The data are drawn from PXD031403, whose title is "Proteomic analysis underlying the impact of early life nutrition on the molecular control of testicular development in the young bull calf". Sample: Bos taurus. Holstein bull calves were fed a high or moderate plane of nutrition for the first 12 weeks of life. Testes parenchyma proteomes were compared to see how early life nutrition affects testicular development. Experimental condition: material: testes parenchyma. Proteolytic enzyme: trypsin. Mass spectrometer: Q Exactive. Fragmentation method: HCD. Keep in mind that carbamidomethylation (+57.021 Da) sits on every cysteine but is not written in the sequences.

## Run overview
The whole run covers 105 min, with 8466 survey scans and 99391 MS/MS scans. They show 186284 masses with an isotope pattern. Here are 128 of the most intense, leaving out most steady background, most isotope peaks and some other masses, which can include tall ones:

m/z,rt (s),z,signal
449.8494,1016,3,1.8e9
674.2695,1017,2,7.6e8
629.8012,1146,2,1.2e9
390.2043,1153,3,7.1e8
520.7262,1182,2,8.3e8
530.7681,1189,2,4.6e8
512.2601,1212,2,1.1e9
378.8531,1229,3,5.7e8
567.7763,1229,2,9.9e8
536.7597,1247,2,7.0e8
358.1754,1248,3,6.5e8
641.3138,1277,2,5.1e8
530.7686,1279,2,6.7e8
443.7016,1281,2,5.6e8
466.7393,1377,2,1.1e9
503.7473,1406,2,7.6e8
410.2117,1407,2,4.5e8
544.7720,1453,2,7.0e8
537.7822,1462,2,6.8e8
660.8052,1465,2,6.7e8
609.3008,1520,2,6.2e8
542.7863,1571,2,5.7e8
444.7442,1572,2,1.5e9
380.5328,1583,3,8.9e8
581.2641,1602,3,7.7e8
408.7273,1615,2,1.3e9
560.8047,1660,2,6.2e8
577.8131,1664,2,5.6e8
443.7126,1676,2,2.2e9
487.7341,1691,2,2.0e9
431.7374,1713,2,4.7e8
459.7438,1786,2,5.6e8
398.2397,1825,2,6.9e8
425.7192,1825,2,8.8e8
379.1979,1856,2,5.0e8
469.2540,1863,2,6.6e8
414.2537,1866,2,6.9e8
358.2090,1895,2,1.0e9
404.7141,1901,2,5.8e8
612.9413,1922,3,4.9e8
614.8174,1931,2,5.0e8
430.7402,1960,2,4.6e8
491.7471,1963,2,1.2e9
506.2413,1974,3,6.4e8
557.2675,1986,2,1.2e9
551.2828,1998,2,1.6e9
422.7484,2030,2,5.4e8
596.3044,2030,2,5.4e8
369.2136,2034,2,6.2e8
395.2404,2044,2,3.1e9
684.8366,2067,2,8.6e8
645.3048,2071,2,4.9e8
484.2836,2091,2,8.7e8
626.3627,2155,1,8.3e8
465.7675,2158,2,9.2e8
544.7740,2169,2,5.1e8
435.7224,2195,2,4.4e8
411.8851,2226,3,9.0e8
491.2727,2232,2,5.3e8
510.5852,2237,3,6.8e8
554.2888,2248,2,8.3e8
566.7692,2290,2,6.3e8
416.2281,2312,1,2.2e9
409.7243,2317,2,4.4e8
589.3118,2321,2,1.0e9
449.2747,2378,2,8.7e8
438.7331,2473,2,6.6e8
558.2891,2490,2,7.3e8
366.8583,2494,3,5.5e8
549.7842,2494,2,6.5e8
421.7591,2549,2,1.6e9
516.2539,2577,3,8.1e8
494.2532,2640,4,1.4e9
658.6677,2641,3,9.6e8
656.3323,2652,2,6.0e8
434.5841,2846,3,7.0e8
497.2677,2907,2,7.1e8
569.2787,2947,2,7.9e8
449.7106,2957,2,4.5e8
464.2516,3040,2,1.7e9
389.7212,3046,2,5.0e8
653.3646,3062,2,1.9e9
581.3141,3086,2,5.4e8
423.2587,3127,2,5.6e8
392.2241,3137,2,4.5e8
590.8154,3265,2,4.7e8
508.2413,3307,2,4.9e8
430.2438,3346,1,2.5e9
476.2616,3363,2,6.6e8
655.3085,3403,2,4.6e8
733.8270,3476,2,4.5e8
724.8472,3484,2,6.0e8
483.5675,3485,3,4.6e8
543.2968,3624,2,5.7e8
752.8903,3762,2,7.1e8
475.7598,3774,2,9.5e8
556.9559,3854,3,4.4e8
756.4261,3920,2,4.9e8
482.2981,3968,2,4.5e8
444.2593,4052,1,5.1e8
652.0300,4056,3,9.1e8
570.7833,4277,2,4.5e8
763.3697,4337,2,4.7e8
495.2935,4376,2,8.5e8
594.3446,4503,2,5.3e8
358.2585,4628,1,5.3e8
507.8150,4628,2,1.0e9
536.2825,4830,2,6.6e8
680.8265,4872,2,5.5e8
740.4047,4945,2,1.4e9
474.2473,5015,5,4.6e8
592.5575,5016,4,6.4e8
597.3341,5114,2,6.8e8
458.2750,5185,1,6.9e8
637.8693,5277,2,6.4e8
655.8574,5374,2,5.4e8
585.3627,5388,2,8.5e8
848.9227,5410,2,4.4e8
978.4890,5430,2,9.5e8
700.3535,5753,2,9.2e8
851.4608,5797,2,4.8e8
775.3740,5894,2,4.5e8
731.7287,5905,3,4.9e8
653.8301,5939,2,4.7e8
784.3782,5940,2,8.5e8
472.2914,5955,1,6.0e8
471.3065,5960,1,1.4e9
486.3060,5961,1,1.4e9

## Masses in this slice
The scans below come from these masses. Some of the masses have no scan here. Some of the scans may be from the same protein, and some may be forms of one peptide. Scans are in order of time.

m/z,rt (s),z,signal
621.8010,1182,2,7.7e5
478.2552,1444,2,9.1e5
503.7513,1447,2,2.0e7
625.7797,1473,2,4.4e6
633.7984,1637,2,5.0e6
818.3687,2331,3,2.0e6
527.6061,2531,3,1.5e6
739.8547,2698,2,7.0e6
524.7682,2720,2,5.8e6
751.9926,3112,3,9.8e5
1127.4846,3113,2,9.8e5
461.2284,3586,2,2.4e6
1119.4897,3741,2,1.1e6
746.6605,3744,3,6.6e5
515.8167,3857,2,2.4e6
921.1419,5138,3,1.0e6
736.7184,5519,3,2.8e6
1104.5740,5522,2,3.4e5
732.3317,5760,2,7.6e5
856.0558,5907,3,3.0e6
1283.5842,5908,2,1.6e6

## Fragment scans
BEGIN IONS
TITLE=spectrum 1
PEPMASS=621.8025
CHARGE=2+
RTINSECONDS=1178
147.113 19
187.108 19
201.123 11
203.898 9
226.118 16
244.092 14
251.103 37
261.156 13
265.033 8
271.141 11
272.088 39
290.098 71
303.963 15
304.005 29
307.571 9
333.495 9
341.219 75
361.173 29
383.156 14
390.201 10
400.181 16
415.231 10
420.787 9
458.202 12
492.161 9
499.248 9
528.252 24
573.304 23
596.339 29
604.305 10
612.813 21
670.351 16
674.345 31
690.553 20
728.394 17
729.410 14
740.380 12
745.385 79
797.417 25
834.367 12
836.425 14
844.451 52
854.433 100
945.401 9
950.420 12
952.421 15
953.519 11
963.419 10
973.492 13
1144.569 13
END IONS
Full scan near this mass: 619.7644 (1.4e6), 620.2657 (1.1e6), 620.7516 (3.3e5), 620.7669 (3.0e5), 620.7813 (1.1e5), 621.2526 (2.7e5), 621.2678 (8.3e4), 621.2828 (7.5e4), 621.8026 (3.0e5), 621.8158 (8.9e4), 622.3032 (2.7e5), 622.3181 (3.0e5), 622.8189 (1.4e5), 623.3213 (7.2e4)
Interpreted peaks:
y1+: 147.113
y3+: 341.219
y6+: 596.339
y8+: 740.380
y9+: 797.417
y10+: 854.433
y11+: 953.519
b3+: 290.098
y9-H2O++: 390.201
y10-H2O+: 836.425
b3-H2O+: 272.088
Interpretation: SSDVGGGSPGTPPK
Est. probability: 99%
Source protein: Amyloid beta A4 precursor protein-binding family B member 1-interacting protein (APBB1IP, Q3MHM0)
Probably mixed in: VGNEVATGTGPNK (2+), giving y2+ 261.156, b3+ 271.141, b4+ 400.181, y4+ 415.231, b5+ 499.248, y7+ 674.345, y8+ 745.385, y9+ 844.451, y10+ 973.492

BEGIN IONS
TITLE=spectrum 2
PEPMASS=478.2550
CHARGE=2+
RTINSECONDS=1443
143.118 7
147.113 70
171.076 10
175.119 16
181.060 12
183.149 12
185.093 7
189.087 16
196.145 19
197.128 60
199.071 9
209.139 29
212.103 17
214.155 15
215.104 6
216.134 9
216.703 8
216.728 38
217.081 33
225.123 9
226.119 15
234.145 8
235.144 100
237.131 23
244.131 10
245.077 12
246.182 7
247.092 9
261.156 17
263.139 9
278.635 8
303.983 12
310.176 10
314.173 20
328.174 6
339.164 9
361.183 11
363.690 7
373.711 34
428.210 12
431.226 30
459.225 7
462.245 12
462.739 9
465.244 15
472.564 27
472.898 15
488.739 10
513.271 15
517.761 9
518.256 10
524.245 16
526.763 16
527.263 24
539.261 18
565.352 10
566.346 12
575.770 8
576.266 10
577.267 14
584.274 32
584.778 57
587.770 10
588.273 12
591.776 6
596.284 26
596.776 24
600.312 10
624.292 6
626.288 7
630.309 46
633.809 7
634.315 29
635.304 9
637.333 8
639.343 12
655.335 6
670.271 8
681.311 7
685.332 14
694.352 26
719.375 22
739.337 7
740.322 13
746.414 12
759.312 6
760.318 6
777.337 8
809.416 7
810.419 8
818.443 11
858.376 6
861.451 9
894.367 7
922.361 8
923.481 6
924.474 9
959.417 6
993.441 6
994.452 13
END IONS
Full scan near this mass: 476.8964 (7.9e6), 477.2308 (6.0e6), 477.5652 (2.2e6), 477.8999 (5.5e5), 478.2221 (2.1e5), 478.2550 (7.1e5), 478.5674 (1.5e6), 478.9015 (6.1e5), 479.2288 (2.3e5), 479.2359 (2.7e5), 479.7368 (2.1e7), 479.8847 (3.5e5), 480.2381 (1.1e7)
Interpreted peaks:
y1+: 147.113
y2+: 261.156
y6+: 719.375
y7+: 818.443
b2+: 237.131
b4+: 465.244
b5+: 596.284
y2-NH3+: 244.131
a2+: 209.139
Interpretation: HVEVMVNK
Est. probability: 90%
Source protein: a variant or close relative of Sterol carrier protein 2 (SCP2, P07857)
Probably mixed in: NM[Oxidation]GLYGER (2+), giving y1+ 175.119, y3+ 361.183, y4+ 524.245, y5+ 637.333, y6+ 694.352

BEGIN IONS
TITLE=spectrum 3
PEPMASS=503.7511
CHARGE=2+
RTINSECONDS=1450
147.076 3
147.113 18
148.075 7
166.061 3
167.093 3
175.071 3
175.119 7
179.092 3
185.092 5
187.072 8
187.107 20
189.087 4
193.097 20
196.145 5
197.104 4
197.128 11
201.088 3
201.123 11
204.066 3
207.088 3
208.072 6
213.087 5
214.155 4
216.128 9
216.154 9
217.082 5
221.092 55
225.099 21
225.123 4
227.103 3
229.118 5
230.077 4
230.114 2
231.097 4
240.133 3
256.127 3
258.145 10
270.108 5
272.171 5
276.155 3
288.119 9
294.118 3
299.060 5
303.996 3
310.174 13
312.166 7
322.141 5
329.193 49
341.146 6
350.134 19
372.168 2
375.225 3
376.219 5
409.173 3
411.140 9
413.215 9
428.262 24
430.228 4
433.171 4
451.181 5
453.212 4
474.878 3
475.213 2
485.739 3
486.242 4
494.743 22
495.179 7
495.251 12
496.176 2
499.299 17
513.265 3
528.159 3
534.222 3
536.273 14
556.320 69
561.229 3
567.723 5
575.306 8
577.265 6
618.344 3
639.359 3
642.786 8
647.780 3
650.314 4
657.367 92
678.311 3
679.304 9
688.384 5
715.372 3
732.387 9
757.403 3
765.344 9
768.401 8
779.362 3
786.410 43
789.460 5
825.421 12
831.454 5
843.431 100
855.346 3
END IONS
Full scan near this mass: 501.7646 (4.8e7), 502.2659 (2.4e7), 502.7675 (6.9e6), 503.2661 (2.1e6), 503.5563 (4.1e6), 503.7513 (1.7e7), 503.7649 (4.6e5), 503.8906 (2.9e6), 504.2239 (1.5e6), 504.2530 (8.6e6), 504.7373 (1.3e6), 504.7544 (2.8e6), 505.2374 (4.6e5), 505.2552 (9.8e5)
Interpreted peaks:
y1+: 175.119
y2+: 272.171
y3+: 329.193
y4+: 428.262
y5+: 499.299
y6+: 556.320
y7+: 657.367
y8+: 786.410
y9+: 843.431
b2+: 221.092
b3+: 350.134
b4+: 451.181
b7+: 678.311
y3-NH3+: 312.166
y7-H2O+: 639.359
y8-H2O+: 768.401
y9-H2O+: 825.421
y9-H2O++: 413.215
b4-H2O+: 433.171
b6-H2O+: 561.229
a2+: 193.097
a3+: 322.141
a7+: 650.314
prec-H2O++: 494.743
int GE: 187.072
int ET-H2O: 213.087
int TGA: 230.114
int ET: 231.097
int GET-H2O: 270.108
int GET: 288.119
Interpretation: YGETGAVGPR
Est. probability: 99%
Source protein: Collagen type IV alpha 4 chain (COL4A4, A0AAA9SRR2)

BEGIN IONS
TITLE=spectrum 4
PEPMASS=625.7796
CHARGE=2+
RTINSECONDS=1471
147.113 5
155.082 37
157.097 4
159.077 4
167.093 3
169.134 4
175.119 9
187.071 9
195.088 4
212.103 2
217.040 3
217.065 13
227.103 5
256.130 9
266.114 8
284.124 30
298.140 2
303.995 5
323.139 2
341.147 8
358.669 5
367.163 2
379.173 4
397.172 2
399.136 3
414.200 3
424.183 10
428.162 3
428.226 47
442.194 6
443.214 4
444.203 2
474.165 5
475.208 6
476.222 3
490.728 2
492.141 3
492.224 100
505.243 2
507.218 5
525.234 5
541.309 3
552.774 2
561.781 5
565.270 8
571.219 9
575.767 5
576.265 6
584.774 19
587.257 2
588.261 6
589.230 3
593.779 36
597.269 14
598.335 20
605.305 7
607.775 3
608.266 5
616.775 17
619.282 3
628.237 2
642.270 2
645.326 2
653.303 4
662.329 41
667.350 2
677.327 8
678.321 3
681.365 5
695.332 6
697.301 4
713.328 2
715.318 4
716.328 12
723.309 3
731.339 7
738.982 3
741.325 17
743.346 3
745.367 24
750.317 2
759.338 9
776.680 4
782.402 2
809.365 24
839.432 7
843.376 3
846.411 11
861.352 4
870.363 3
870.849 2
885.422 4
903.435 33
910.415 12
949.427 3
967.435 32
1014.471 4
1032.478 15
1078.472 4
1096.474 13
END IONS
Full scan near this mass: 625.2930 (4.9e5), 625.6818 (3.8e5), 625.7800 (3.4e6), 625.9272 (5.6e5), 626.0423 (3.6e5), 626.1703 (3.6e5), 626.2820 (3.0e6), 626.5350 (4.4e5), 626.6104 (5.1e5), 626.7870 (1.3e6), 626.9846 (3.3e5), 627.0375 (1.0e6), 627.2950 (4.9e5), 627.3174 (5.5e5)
Interpreted peaks:
y1+: 175.119
y4+: 492.224
y5+: 605.305
y6+: 662.329
y7+: 809.365
y8+: 910.415
y9+: 967.435
y10+: 1096.474
y11++: 597.269
b2+: 155.082
b3+: 284.124
b4+: 341.147
b5+: 442.194
b6+: 589.230
b8+: 759.338
y7-CH4SO+: 745.367
y8-CH4SO+: 846.411
y9-CH4SO+: 903.435
y9-H2O+: 949.427
y10-CH4SO+: 1032.478
y10-H2O+: 1078.472
y11-CH4SO++: 565.270
y11-H2O++: 588.261
b3-H2O+: 266.114
b4-H2O+: 323.139
b5-H2O+: 424.183
b6-CH4SO+: 525.234
b6-H2O+: 571.219
b7-H2O+: 628.237
b8-CH4SO+: 695.332
b8-H2O+: 741.325
a3+: 256.130
a5+: 414.200
a8+: 731.339
prec-CH4SO++: 593.779
prec-H2O++: 616.775
int GT: 159.077
int EG: 187.071
int PE: 227.103
Interpretation: GPEGTM[Oxidation]GLPGM[Dioxidation]R
Est. probability: 90%
Source protein: Collagen type IV alpha 4 chain (COL4A4, A0AAA9SRR2)

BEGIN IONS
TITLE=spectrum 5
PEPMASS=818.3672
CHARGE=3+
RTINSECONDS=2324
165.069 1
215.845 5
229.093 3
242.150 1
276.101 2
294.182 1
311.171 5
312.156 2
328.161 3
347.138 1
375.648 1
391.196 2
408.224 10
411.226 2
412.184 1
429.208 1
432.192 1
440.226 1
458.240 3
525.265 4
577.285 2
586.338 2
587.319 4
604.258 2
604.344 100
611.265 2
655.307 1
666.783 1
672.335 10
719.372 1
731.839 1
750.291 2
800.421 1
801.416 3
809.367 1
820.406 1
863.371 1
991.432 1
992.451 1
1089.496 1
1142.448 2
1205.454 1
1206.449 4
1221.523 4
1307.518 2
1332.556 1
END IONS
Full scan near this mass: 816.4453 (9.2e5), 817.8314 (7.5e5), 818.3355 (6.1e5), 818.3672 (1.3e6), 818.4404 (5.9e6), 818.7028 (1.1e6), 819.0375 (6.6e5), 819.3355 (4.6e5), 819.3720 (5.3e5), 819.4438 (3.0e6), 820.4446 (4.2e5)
Interpreted peaks:
y4+: 440.226
y5+: 577.285
y8+: 820.406
y10+: 992.451
y13+: 1221.523
y13++: 611.265
y15++: 731.839
y21++: 1089.496
b2+: 276.101
b3+: 347.138
b6+: 750.291
b7+: 863.371
b8+: 991.432
y14-NH3+: 1332.556
y14-NH3++: 666.783
Interpretation: M[Oxidation]QAQM[Oxidation]QLQLQGGDGDSGVHGQHV
Est. probability: 90%
Source protein: Septin-2 (SEPTIN2, Q2NKY7)

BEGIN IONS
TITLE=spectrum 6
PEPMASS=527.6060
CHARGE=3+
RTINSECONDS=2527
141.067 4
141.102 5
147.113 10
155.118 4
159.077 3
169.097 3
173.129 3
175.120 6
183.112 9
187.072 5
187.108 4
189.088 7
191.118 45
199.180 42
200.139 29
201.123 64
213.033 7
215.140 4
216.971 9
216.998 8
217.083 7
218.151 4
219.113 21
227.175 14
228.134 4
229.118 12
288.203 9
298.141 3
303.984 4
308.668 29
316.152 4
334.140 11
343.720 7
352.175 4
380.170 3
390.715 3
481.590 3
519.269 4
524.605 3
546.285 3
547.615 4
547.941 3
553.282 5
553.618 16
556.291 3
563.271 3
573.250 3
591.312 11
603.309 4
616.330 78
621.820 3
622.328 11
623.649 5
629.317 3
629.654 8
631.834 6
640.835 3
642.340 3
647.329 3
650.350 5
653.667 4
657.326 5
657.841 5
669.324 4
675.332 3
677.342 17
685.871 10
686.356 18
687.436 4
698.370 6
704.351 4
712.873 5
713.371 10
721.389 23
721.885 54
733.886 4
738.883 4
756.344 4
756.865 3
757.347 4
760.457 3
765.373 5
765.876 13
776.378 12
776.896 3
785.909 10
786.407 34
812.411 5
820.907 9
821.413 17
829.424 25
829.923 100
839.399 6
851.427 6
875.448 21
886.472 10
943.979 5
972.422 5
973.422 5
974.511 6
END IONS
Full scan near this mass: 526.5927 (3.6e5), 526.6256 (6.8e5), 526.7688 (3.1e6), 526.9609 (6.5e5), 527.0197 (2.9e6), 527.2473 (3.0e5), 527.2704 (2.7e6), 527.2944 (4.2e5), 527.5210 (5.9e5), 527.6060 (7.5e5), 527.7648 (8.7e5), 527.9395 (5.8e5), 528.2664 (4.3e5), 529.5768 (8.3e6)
Interpreted peaks:
y1+: 175.120
y2+: 288.203
y4+: 546.285
y5+: 675.332
y6+: 776.378
y7+: 875.448
y8+: 974.511
y9++: 556.291
y12++: 677.342
y13++: 733.886
b2+: 228.134
y5-H2O+: 657.326
a2+: 200.139
Interpretation: NLGANHVVTEEELR
Est. probability: 90%
Source protein: Enoyl-[acyl-carrier-protein] reductase, mitochondrial (MECR, Q7YS70)

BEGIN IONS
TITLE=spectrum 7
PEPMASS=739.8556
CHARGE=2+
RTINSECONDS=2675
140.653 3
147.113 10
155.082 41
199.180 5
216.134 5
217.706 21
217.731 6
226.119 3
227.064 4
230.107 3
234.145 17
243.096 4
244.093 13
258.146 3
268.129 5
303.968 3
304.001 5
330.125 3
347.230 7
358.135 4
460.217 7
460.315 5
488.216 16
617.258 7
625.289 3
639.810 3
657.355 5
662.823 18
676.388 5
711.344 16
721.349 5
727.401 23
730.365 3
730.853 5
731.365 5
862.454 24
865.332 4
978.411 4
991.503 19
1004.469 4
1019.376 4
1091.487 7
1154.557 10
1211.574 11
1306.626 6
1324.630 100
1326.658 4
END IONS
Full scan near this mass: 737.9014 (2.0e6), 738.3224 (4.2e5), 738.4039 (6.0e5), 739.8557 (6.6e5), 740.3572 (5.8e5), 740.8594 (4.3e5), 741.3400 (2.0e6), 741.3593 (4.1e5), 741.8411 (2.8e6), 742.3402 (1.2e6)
Interpreted peaks:
y1+: 147.113
y2+: 234.145
y3+: 347.230
y4+: 460.315
y6+: 676.388
y8+: 862.454
y9+: 991.503
y10+: 1154.557
y11+: 1211.574
y12+: 1324.630
y12++: 662.823
y13++: 711.344
b2+: 155.082
b3+: 268.129
b5+: 488.216
b6+: 617.258
y2-H2O+: 216.134
y12-H2O+: 1306.626
a5+: 460.217
prec-H2O++: 730.853
Interpretation: GPP[Oxidation]GYEGETDIISK
Est. probability: 90%
Source protein: Collagen type IV alpha 4 chain (COL4A4, A0AAA9SRR2)

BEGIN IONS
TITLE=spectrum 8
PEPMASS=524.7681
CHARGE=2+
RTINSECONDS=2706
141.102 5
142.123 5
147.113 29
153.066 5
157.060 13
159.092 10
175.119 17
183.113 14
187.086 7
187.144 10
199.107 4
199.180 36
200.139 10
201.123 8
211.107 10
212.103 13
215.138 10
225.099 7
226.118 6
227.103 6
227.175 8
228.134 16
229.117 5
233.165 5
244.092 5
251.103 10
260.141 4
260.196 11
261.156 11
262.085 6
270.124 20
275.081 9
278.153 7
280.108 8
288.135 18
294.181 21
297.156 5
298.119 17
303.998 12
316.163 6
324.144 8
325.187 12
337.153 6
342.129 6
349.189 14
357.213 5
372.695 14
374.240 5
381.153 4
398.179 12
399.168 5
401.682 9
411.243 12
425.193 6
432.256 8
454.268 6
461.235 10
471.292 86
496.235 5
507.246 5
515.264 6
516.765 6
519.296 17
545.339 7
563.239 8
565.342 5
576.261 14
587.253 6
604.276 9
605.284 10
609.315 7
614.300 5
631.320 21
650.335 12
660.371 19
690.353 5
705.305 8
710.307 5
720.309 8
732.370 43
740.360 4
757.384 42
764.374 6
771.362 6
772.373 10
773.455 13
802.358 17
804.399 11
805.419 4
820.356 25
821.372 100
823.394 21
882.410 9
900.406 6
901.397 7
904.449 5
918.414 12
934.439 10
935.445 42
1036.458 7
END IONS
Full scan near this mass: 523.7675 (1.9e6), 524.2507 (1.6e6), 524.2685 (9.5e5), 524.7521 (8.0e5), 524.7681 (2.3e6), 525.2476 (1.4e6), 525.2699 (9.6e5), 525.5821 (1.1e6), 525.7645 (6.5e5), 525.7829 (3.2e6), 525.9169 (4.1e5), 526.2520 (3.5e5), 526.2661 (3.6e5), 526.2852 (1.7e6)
Interpreted peaks:
y1+: 147.113
y2+: 278.153
y3+: 349.189
y5+: 519.296
y6+: 650.335
y7+: 764.374
y9+: 935.445
b2+: 228.134
y2-H2O+: 260.141
y9-NH3+: 918.414
b2-NH3+: 211.107
a2+: 200.139
Interpretation: INGNMGLAMK
Est. probability: 90%
Source protein: Sterol carrier protein 2 (SCP2, P07857)
Probably mixed in: LTWHAYPEDAENK (3+), giving b2+ 215.138, y2+ 261.156, y4+ 461.235, y5+ 576.261, b5+ 609.315, y6+ 705.305, b6+ 772.373, y7+ 802.358, y9+ 1036.458

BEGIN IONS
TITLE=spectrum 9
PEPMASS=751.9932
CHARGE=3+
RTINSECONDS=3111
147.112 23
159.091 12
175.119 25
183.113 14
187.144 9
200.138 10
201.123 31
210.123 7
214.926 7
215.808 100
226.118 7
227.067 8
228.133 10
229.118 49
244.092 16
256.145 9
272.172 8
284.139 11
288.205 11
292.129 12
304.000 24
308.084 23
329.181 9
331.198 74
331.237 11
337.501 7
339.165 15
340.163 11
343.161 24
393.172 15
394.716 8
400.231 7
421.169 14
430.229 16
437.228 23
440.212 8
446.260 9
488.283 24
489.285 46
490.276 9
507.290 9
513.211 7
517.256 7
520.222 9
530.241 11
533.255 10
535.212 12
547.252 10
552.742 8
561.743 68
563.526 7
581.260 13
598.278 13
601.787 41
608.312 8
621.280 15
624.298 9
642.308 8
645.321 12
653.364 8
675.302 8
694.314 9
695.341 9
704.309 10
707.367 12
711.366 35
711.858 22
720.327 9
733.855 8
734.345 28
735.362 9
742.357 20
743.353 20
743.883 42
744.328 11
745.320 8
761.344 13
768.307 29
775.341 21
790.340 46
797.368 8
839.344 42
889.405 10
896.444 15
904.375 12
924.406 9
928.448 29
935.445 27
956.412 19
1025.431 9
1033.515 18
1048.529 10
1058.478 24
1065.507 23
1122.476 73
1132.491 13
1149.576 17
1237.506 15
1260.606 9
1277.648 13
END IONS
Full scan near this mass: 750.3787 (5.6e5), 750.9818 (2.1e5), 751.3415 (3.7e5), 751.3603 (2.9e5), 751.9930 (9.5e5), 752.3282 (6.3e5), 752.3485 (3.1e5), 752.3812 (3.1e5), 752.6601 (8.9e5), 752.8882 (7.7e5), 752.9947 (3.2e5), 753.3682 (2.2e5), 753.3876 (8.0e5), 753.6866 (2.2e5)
Interpreted peaks:
y1+: 147.112
y4+: 520.222
y5+: 621.280
y6+: 768.307
y7+: 839.344
y8+: 1025.431
y8++: 513.211
y9+: 1122.476
y9++: 561.743
y10+: 1237.506
y16++: 956.412
b2+: 229.118
b3+: 343.161
b4+: 440.212
b6+: 598.278
b7+: 761.344
b8+: 889.405
b10+: 1132.491
y6-CH4SO+: 704.309
y7-CH4SO+: 775.341
y9-CH4SO+: 1058.478
y9-H2O++: 552.742
y16-CH4SO++: 924.406
b6-NH3+: 581.260
b7-NH3+: 744.328
a2+: 201.123
int YQQD: 535.212
int PGTYQ: 547.252
W immonium: 159.091
Interpretation: VENPGTYQQDPWAM[Oxidation]TDEEK
Est. probability: 99%
Source protein: AH receptor-interacting protein (AIP, Q7YRC1)
Probably mixed in: QVQTLTCEVDALK (2+), giving b2+ 228.133, y4+ 446.260, y8+ 935.445, y9+ 1048.529, y10+ 1149.576, y11+ 1277.648

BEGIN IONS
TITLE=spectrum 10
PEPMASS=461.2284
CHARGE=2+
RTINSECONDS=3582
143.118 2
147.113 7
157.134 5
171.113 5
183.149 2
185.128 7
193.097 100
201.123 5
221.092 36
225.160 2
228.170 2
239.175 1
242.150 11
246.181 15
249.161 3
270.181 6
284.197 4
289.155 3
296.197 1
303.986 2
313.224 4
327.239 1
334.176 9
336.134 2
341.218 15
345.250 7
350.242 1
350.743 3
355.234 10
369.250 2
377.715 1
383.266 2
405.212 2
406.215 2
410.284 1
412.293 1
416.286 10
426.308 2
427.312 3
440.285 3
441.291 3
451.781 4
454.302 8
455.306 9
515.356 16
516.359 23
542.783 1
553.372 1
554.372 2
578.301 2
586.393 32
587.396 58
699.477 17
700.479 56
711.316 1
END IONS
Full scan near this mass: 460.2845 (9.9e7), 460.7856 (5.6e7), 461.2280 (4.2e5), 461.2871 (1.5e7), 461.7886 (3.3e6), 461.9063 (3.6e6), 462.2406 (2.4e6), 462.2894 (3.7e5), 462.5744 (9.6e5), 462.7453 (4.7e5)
Interpreted peaks:
y1+: 147.113
y2+: 246.181
b2+: 171.113
b3+: 270.181
y2-H2O+: 228.170
a2+: 143.118
Interpretation: GIVDCMVK
Est. probability: 25%
Source protein: Solute carrier family 25 member 45 (SLC25A45, F1MZF4), if the peptide is right
Probably mixed in: GYLAVAVVK (2+), giving b2+ 221.092, b3+ 334.176, y3+ 345.250, b4+ 405.212, y4+ 416.286, y5+ 515.356, y6+ 586.393, y7+ 699.477

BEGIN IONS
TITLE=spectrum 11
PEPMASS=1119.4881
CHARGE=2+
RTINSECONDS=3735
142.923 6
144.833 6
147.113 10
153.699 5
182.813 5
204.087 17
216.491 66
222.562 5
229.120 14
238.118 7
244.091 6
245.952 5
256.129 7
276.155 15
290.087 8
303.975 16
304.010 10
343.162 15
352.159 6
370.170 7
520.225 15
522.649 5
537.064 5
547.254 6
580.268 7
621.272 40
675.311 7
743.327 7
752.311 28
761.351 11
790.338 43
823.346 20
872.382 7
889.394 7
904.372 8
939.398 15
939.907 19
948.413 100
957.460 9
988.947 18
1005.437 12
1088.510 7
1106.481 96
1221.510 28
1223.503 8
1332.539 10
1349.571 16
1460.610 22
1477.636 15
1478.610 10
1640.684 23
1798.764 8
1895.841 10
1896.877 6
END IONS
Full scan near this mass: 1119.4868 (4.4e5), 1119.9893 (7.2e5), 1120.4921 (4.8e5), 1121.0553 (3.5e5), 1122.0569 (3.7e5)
Compared with scan 9, the neutral mass is about 16.00 Da lighter. Shared peaks include that scan's b2+, b3+, b7+, b8+, y1+, y4+ and y5+. Shifted by that mass, divided by the ion's charge: that scan's y6+ to 752.311, y7+ to 823.346, y9+ to 1106.481, y10+ to 1221.510, y16++ to 948.413.
Interpreted peaks:
y1+: 147.113
y2+: 276.155
y4+: 520.225
y5+: 621.272
y6+: 752.311
y7+: 823.346
y9+: 1106.481
y10+: 1221.510
y11+: 1349.571
y12+: 1477.636
y13+: 1640.684
y15+: 1798.764
y16+: 1895.841
y16++: 948.413
y17++: 1005.437
b2+: 229.120
b3+: 343.162
b7+: 761.351
b8+: 889.394
y11-NH3+: 1332.539
y12-NH3+: 1460.610
y16-H2O++: 939.398
y16-NH3++: 939.907
b6-H2O+: 580.268
b7-H2O+: 743.327
b8-NH3+: 872.382
int PGT-H2O: 238.118
int EN: 244.091
int PGT: 256.129
int NPGT: 370.170
int PGTYQ: 547.254
int PGTYQQ: 675.311
Interpretation: VENPGTYQQDPWAMTDEEK
Est. probability: 99%
Source protein: AH receptor-interacting protein (AIP, Q7YRC1)

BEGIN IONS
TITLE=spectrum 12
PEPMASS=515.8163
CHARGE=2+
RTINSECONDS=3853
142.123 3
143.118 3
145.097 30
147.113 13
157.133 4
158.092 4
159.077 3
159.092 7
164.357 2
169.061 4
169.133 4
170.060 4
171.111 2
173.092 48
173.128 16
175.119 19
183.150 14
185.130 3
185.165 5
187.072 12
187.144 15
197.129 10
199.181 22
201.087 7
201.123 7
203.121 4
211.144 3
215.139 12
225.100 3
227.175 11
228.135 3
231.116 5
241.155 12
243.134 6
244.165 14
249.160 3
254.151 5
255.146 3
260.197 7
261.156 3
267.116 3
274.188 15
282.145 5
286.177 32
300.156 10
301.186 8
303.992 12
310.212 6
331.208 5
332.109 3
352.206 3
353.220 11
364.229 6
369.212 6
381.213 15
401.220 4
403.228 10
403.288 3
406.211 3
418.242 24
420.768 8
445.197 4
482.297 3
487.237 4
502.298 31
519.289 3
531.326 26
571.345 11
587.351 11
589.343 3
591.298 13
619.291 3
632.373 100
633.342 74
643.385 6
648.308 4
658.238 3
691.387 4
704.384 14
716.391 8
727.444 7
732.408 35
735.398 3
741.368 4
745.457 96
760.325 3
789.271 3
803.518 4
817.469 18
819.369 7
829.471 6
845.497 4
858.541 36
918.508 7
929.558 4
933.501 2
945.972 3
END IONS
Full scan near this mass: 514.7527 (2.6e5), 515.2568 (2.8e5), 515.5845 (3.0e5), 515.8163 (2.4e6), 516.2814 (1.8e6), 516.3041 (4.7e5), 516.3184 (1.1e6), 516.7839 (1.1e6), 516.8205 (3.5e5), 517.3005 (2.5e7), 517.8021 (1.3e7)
Interpreted peaks:
y1+: 175.119
y2+: 274.188
y3+: 331.208
y4+: 418.242
y5+: 531.326
y6+: 632.373
y7+: 745.457
y8+: 858.541
b2+: 173.092
b3+: 286.177
y1-NH3+: 158.092
y7-H2O+: 727.444
y7-H2O++: 364.229
y8-H2O++: 420.768
b5-H2O+: 482.297
a2+: 145.097
int AI-CO: 157.133
int IS-CO: 173.128
int AI: 185.130
int LT-CO: 187.144
int LT-H2O: 197.129
int IL-CO: 199.181
int IS: 201.123
int LT: 215.139
int IL: 227.175
Interpretation: TAILTISGVR
Est. probability: 99%
Source protein: Ig-like domain-containing protein (A0ABI0P604)
Probably mixed in: EGLVMVEVR (2+), giving b2+ 187.072, b3+ 300.156, y3+ 403.228, y4+ 502.298, y5+ 633.342, y6+ 732.408, y7+ 845.497

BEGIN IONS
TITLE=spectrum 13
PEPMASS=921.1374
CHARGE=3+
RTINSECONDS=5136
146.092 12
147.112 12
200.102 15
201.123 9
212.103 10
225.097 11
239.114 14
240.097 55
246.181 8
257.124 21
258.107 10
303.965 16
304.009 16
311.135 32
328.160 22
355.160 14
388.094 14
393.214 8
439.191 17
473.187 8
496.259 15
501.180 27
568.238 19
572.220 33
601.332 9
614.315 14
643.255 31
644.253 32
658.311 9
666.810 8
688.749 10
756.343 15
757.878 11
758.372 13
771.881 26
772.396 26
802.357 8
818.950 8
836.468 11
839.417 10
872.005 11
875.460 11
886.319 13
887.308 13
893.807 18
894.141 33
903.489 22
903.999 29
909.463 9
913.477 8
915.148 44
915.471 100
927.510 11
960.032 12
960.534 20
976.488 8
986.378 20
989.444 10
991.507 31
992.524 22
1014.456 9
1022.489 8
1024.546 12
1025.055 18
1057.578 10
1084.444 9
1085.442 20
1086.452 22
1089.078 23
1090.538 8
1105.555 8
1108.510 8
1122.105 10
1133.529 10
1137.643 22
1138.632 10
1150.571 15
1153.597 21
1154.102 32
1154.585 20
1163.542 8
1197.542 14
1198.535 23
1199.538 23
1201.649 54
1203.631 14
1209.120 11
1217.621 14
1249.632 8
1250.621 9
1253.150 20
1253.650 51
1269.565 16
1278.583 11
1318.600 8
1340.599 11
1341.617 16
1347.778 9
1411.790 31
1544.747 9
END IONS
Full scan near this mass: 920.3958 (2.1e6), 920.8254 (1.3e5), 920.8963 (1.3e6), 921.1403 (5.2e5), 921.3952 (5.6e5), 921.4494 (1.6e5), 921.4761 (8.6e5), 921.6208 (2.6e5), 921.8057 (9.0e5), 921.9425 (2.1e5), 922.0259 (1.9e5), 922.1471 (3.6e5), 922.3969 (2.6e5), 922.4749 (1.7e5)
Interpreted peaks:
y1+: 147.112
y2+: 246.181
y3+: 393.214
y9+: 991.507
y9++: 496.259
y11+: 1201.649
y11++: 601.332
y13+: 1411.790
y17++: 903.489
y18++: 960.032
y19++: 1024.546
y20++: 1089.078
y21++: 1153.597
y22++: 1217.621
y23++: 1253.150
b2+: 257.124
b3+: 328.160
y9-CH4SO+: 927.510
y11-CH4SO+: 1137.643
y13-CH4SO+: 1347.778
y22-NH3++: 1209.120
b2-H2O+: 239.114
b2-NH3+: 240.097
b3-NH3+: 311.135
b4-NH3+: 439.191
b5-NH3+: 568.238
b10-H2O+: 1108.510
b12-H2O++: 666.810
b14-H2O++: 771.881
b23-H2O++: 1249.632
prec-H2O+++: 915.148
prec-NH3+++: 915.471
y17++ M+1: 903.999
y18++ M+1: 960.534
y19++ M+1: 1025.055
y21++ M+1: 1154.102
y23++ M+1: 1253.650
Interpretation: QQAQEEELGISHPIPLPSTAELM[Oxidation]VK
Est. probability: 99%
Source protein: Doublesex and mab-3 related transcription factor 1 (DMRT1, C0LZJ1)

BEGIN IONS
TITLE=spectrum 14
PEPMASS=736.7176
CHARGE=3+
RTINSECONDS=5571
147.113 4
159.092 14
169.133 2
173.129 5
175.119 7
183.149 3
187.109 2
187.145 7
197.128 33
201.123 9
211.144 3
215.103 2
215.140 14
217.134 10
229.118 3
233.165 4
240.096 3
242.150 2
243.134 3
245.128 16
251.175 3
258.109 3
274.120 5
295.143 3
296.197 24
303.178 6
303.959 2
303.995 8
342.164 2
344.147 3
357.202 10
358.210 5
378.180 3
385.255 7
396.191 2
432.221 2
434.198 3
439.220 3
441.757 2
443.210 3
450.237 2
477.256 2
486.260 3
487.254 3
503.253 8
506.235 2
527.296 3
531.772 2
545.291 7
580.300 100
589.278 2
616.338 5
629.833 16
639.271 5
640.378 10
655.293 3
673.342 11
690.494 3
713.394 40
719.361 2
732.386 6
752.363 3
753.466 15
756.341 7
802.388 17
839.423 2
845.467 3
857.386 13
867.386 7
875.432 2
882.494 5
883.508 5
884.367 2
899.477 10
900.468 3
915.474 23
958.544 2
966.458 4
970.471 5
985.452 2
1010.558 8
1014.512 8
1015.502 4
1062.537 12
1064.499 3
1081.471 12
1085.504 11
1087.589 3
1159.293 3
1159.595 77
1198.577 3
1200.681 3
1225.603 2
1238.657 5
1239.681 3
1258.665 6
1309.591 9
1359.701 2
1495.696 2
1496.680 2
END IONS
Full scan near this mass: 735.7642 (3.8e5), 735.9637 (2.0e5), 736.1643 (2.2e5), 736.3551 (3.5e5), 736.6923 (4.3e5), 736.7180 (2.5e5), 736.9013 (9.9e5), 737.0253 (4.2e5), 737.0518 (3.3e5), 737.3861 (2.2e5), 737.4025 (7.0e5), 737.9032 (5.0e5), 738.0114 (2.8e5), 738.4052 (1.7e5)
Interpreted peaks:
y1+: 147.113
y3+: 439.220
y5+: 655.293
y6+: 756.341
y7+: 857.386
y8+: 970.471
y9+: 1085.504
y10+: 1198.577
b4+: 527.296
b5+: 640.378
b6+: 753.466
b7+: 882.494
b7++: 441.757
b8+: 1010.558
b10+: 1238.657
y11-NH3+: 1309.591
Interpretation: RIQEIIEQLDITTSEYEK
Est. probability: 90%
Source protein: 60 kDa heat shock protein, mitochondrial (HSPD1, P31081)
Probably mixed in: AEHSVDIDVDIDWPIAEQR (3+), giving y1+ 175.119, y2+ 303.178, y3+ 432.221, y4+ 503.253, y5+ 616.338, b6+ 639.271, y6+ 713.394, b7+ 752.363, b8+ 867.386, y7+ 899.477, b9+ 966.458

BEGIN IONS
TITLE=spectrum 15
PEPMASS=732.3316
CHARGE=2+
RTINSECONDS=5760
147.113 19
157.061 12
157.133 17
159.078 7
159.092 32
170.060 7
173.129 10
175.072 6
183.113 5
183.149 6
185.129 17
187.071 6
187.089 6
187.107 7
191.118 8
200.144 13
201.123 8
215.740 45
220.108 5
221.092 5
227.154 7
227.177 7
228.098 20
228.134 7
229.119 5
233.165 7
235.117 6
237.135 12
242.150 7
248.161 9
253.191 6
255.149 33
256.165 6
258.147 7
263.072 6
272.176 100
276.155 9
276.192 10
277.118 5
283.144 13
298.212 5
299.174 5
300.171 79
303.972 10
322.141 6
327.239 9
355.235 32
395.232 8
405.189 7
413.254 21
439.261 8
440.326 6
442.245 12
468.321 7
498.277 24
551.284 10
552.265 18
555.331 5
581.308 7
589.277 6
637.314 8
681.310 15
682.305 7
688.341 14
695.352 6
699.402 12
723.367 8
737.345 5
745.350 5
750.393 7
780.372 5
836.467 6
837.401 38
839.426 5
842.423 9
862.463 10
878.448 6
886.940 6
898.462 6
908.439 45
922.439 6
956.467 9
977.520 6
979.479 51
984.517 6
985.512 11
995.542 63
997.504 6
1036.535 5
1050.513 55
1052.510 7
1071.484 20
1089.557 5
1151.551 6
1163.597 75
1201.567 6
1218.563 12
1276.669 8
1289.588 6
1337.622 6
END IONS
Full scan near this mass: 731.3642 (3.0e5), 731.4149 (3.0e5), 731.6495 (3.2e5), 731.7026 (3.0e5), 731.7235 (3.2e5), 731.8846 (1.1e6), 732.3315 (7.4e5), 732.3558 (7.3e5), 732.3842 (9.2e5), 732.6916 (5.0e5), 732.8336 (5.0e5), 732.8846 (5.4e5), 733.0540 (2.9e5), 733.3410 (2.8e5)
Interpreted peaks:
y1+: 147.113
y2+: 248.161
y3+: 395.232
y4+: 581.308
y5+: 695.352
y6+: 842.423
y7+: 956.467
y8+: 1071.484
y9+: 1218.563
y10+: 1289.588
b2+: 175.072
b2-H2O+: 157.061
b3-H2O+: 228.098
W immonium: 159.092
Interpretation: SSAFDNFNWFTK
Est. probability: 90%
Source protein: Anoctamin (ANO6, A0AAA9TAV4)
Probably mixed in: WLLAAAGVEFEEK (2+), giving y2+ 276.155, b2+ 300.171, b3+ 413.254, y4+ 552.265, b5+ 555.331, y5+ 681.310, y7+ 837.401, y8+ 908.439, y9+ 979.479, y10+ 1050.513, y11+ 1163.597

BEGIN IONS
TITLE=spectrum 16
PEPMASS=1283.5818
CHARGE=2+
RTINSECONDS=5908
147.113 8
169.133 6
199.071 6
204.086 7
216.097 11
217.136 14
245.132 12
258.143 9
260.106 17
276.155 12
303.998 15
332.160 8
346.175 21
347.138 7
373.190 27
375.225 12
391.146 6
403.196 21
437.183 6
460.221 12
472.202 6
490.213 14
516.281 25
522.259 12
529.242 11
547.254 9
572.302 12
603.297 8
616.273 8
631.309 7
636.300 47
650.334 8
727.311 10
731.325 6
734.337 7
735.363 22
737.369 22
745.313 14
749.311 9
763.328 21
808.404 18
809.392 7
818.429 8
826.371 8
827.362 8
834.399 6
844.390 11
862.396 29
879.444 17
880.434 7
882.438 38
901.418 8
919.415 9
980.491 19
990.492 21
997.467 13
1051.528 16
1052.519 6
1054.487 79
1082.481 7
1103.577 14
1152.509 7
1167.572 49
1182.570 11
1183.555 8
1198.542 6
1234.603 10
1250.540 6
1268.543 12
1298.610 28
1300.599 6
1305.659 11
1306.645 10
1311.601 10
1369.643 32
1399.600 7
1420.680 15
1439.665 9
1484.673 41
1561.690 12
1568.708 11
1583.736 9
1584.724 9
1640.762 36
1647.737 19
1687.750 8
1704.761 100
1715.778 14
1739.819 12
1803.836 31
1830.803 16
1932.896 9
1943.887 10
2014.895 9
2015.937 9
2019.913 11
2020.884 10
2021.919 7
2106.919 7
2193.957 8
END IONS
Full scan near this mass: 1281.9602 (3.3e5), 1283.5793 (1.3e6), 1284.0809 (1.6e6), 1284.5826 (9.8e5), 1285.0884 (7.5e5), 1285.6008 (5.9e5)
Interpreted peaks:
y1+: 147.113
y2+: 276.155
y3+: 375.225
y4+: 522.259
y5+: 636.300
y6+: 735.363
y7+: 882.438
y8+: 997.467
y9+: 1054.487
y10+: 1167.572
y11+: 1298.610
y12+: 1369.643
y13+: 1484.673
y14+: 1647.737
y15+: 1704.761
y16+: 1803.836
y18+: 2019.913
y19+: 2106.919
y20+: 2193.957
b2+: 245.132
b3+: 373.190
b4+: 460.221
b5+: 547.254
b7+: 763.328
b8+: 862.396
b9+: 919.415
b10+: 1082.481
b12+: 1268.543
y2-H2O+: 258.143
y5-CH4SO+: 572.302
y9-CH4SO+: 990.492
y10-CH4SO+: 1103.577
y13-CH4SO+: 1420.680
y14-CH4SO+: 1583.736
y15-CH4SO+: 1640.762
y16-CH4SO+: 1739.819
y21-H2O++: 1152.509
b5-H2O+: 529.242
b6-H2O+: 616.273
b7-H2O+: 745.313
b8-H2O+: 844.390
b12-H2O+: 1250.540
a2+: 217.136
a8+: 834.399
int QS: 216.097
int MQ: 260.106
int MQS: 347.138
int SSSE: 391.146
Interpretation: IMQSSSEVGYDAMLGDFVNM[Oxidation]VEK
Est. probability: 99%
Source protein: 60 kDa heat shock protein, mitochondrial (HSPD1, P31081)

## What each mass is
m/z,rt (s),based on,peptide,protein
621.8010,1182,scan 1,SSDVGGGSPGTPPK,APBB1IP
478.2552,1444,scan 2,HVEVMVNK,a variant or close relative of SCP2
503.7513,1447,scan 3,YGETGAVGPR,COL4A4
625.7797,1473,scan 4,GPEGTM[Oxidation]GLPGM[Dioxidation]R,COL4A4
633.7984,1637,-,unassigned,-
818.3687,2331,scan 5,M[Oxidation]QAQM[Oxidation]QLQLQGGDGDSGVHGQHV,SEPTIN2
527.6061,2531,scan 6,NLGANHVVTEEELR,MECR
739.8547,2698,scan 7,GPP[Oxidation]GYEGETDIISK,COL4A4
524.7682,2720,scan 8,INGNMGLAMK,SCP2
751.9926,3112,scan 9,VENPGTYQQDPWAM[Oxidation]TDEEK,AIP
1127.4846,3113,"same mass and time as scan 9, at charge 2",VENPGTYQQDPWAM[Oxidation]TDEEK,AIP
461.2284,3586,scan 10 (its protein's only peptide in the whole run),GIVDCMVK (only a guess),"SLC25A45, if the peptide is right (rests on one peptide)"
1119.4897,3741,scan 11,VENPGTYQQDPWAMTDEEK,AIP
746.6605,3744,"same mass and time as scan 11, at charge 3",VENPGTYQQDPWAMTDEEK,AIP
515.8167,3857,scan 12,TAILTISGVR,Ig-like domain-containing protein (A0ABI0P604)
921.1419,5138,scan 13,QQAQEEELGISHPIPLPSTAELM[Oxidation]VK,DMRT1
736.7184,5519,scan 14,RIQEIIEQLDITTSEYEK,HSPD1
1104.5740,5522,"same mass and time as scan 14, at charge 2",RIQEIIEQLDITTSEYEK,HSPD1
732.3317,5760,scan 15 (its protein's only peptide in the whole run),SSAFDNFNWFTK,ANO6 (rests on one peptide)
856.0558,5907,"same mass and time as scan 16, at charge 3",IMQSSSEVGYDAMLGDFVNM[Oxidation]VEK,HSPD1
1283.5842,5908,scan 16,IMQSSSEVGYDAMLGDFVNM[Oxidation]VEK,HSPD1

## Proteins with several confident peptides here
- Scans 2 and 8: 2 peptides of Sterol carrier protein 2 (SCP2, P07857) or of its close relatives.
- Scans 3, 4 and 7: 3 peptides of Collagen type IV alpha 4 chain (COL4A4, A0AAA9SRR2). These scans cover residues 373-382, 952-965 and 1388-1399 of its 1689 residues.
- Scans 14 and 16: 2 peptides of 60 kDa heat shock protein, mitochondrial (HSPD1, P31081). These scans cover residues 370-387 and 494-516 of its 573 residues.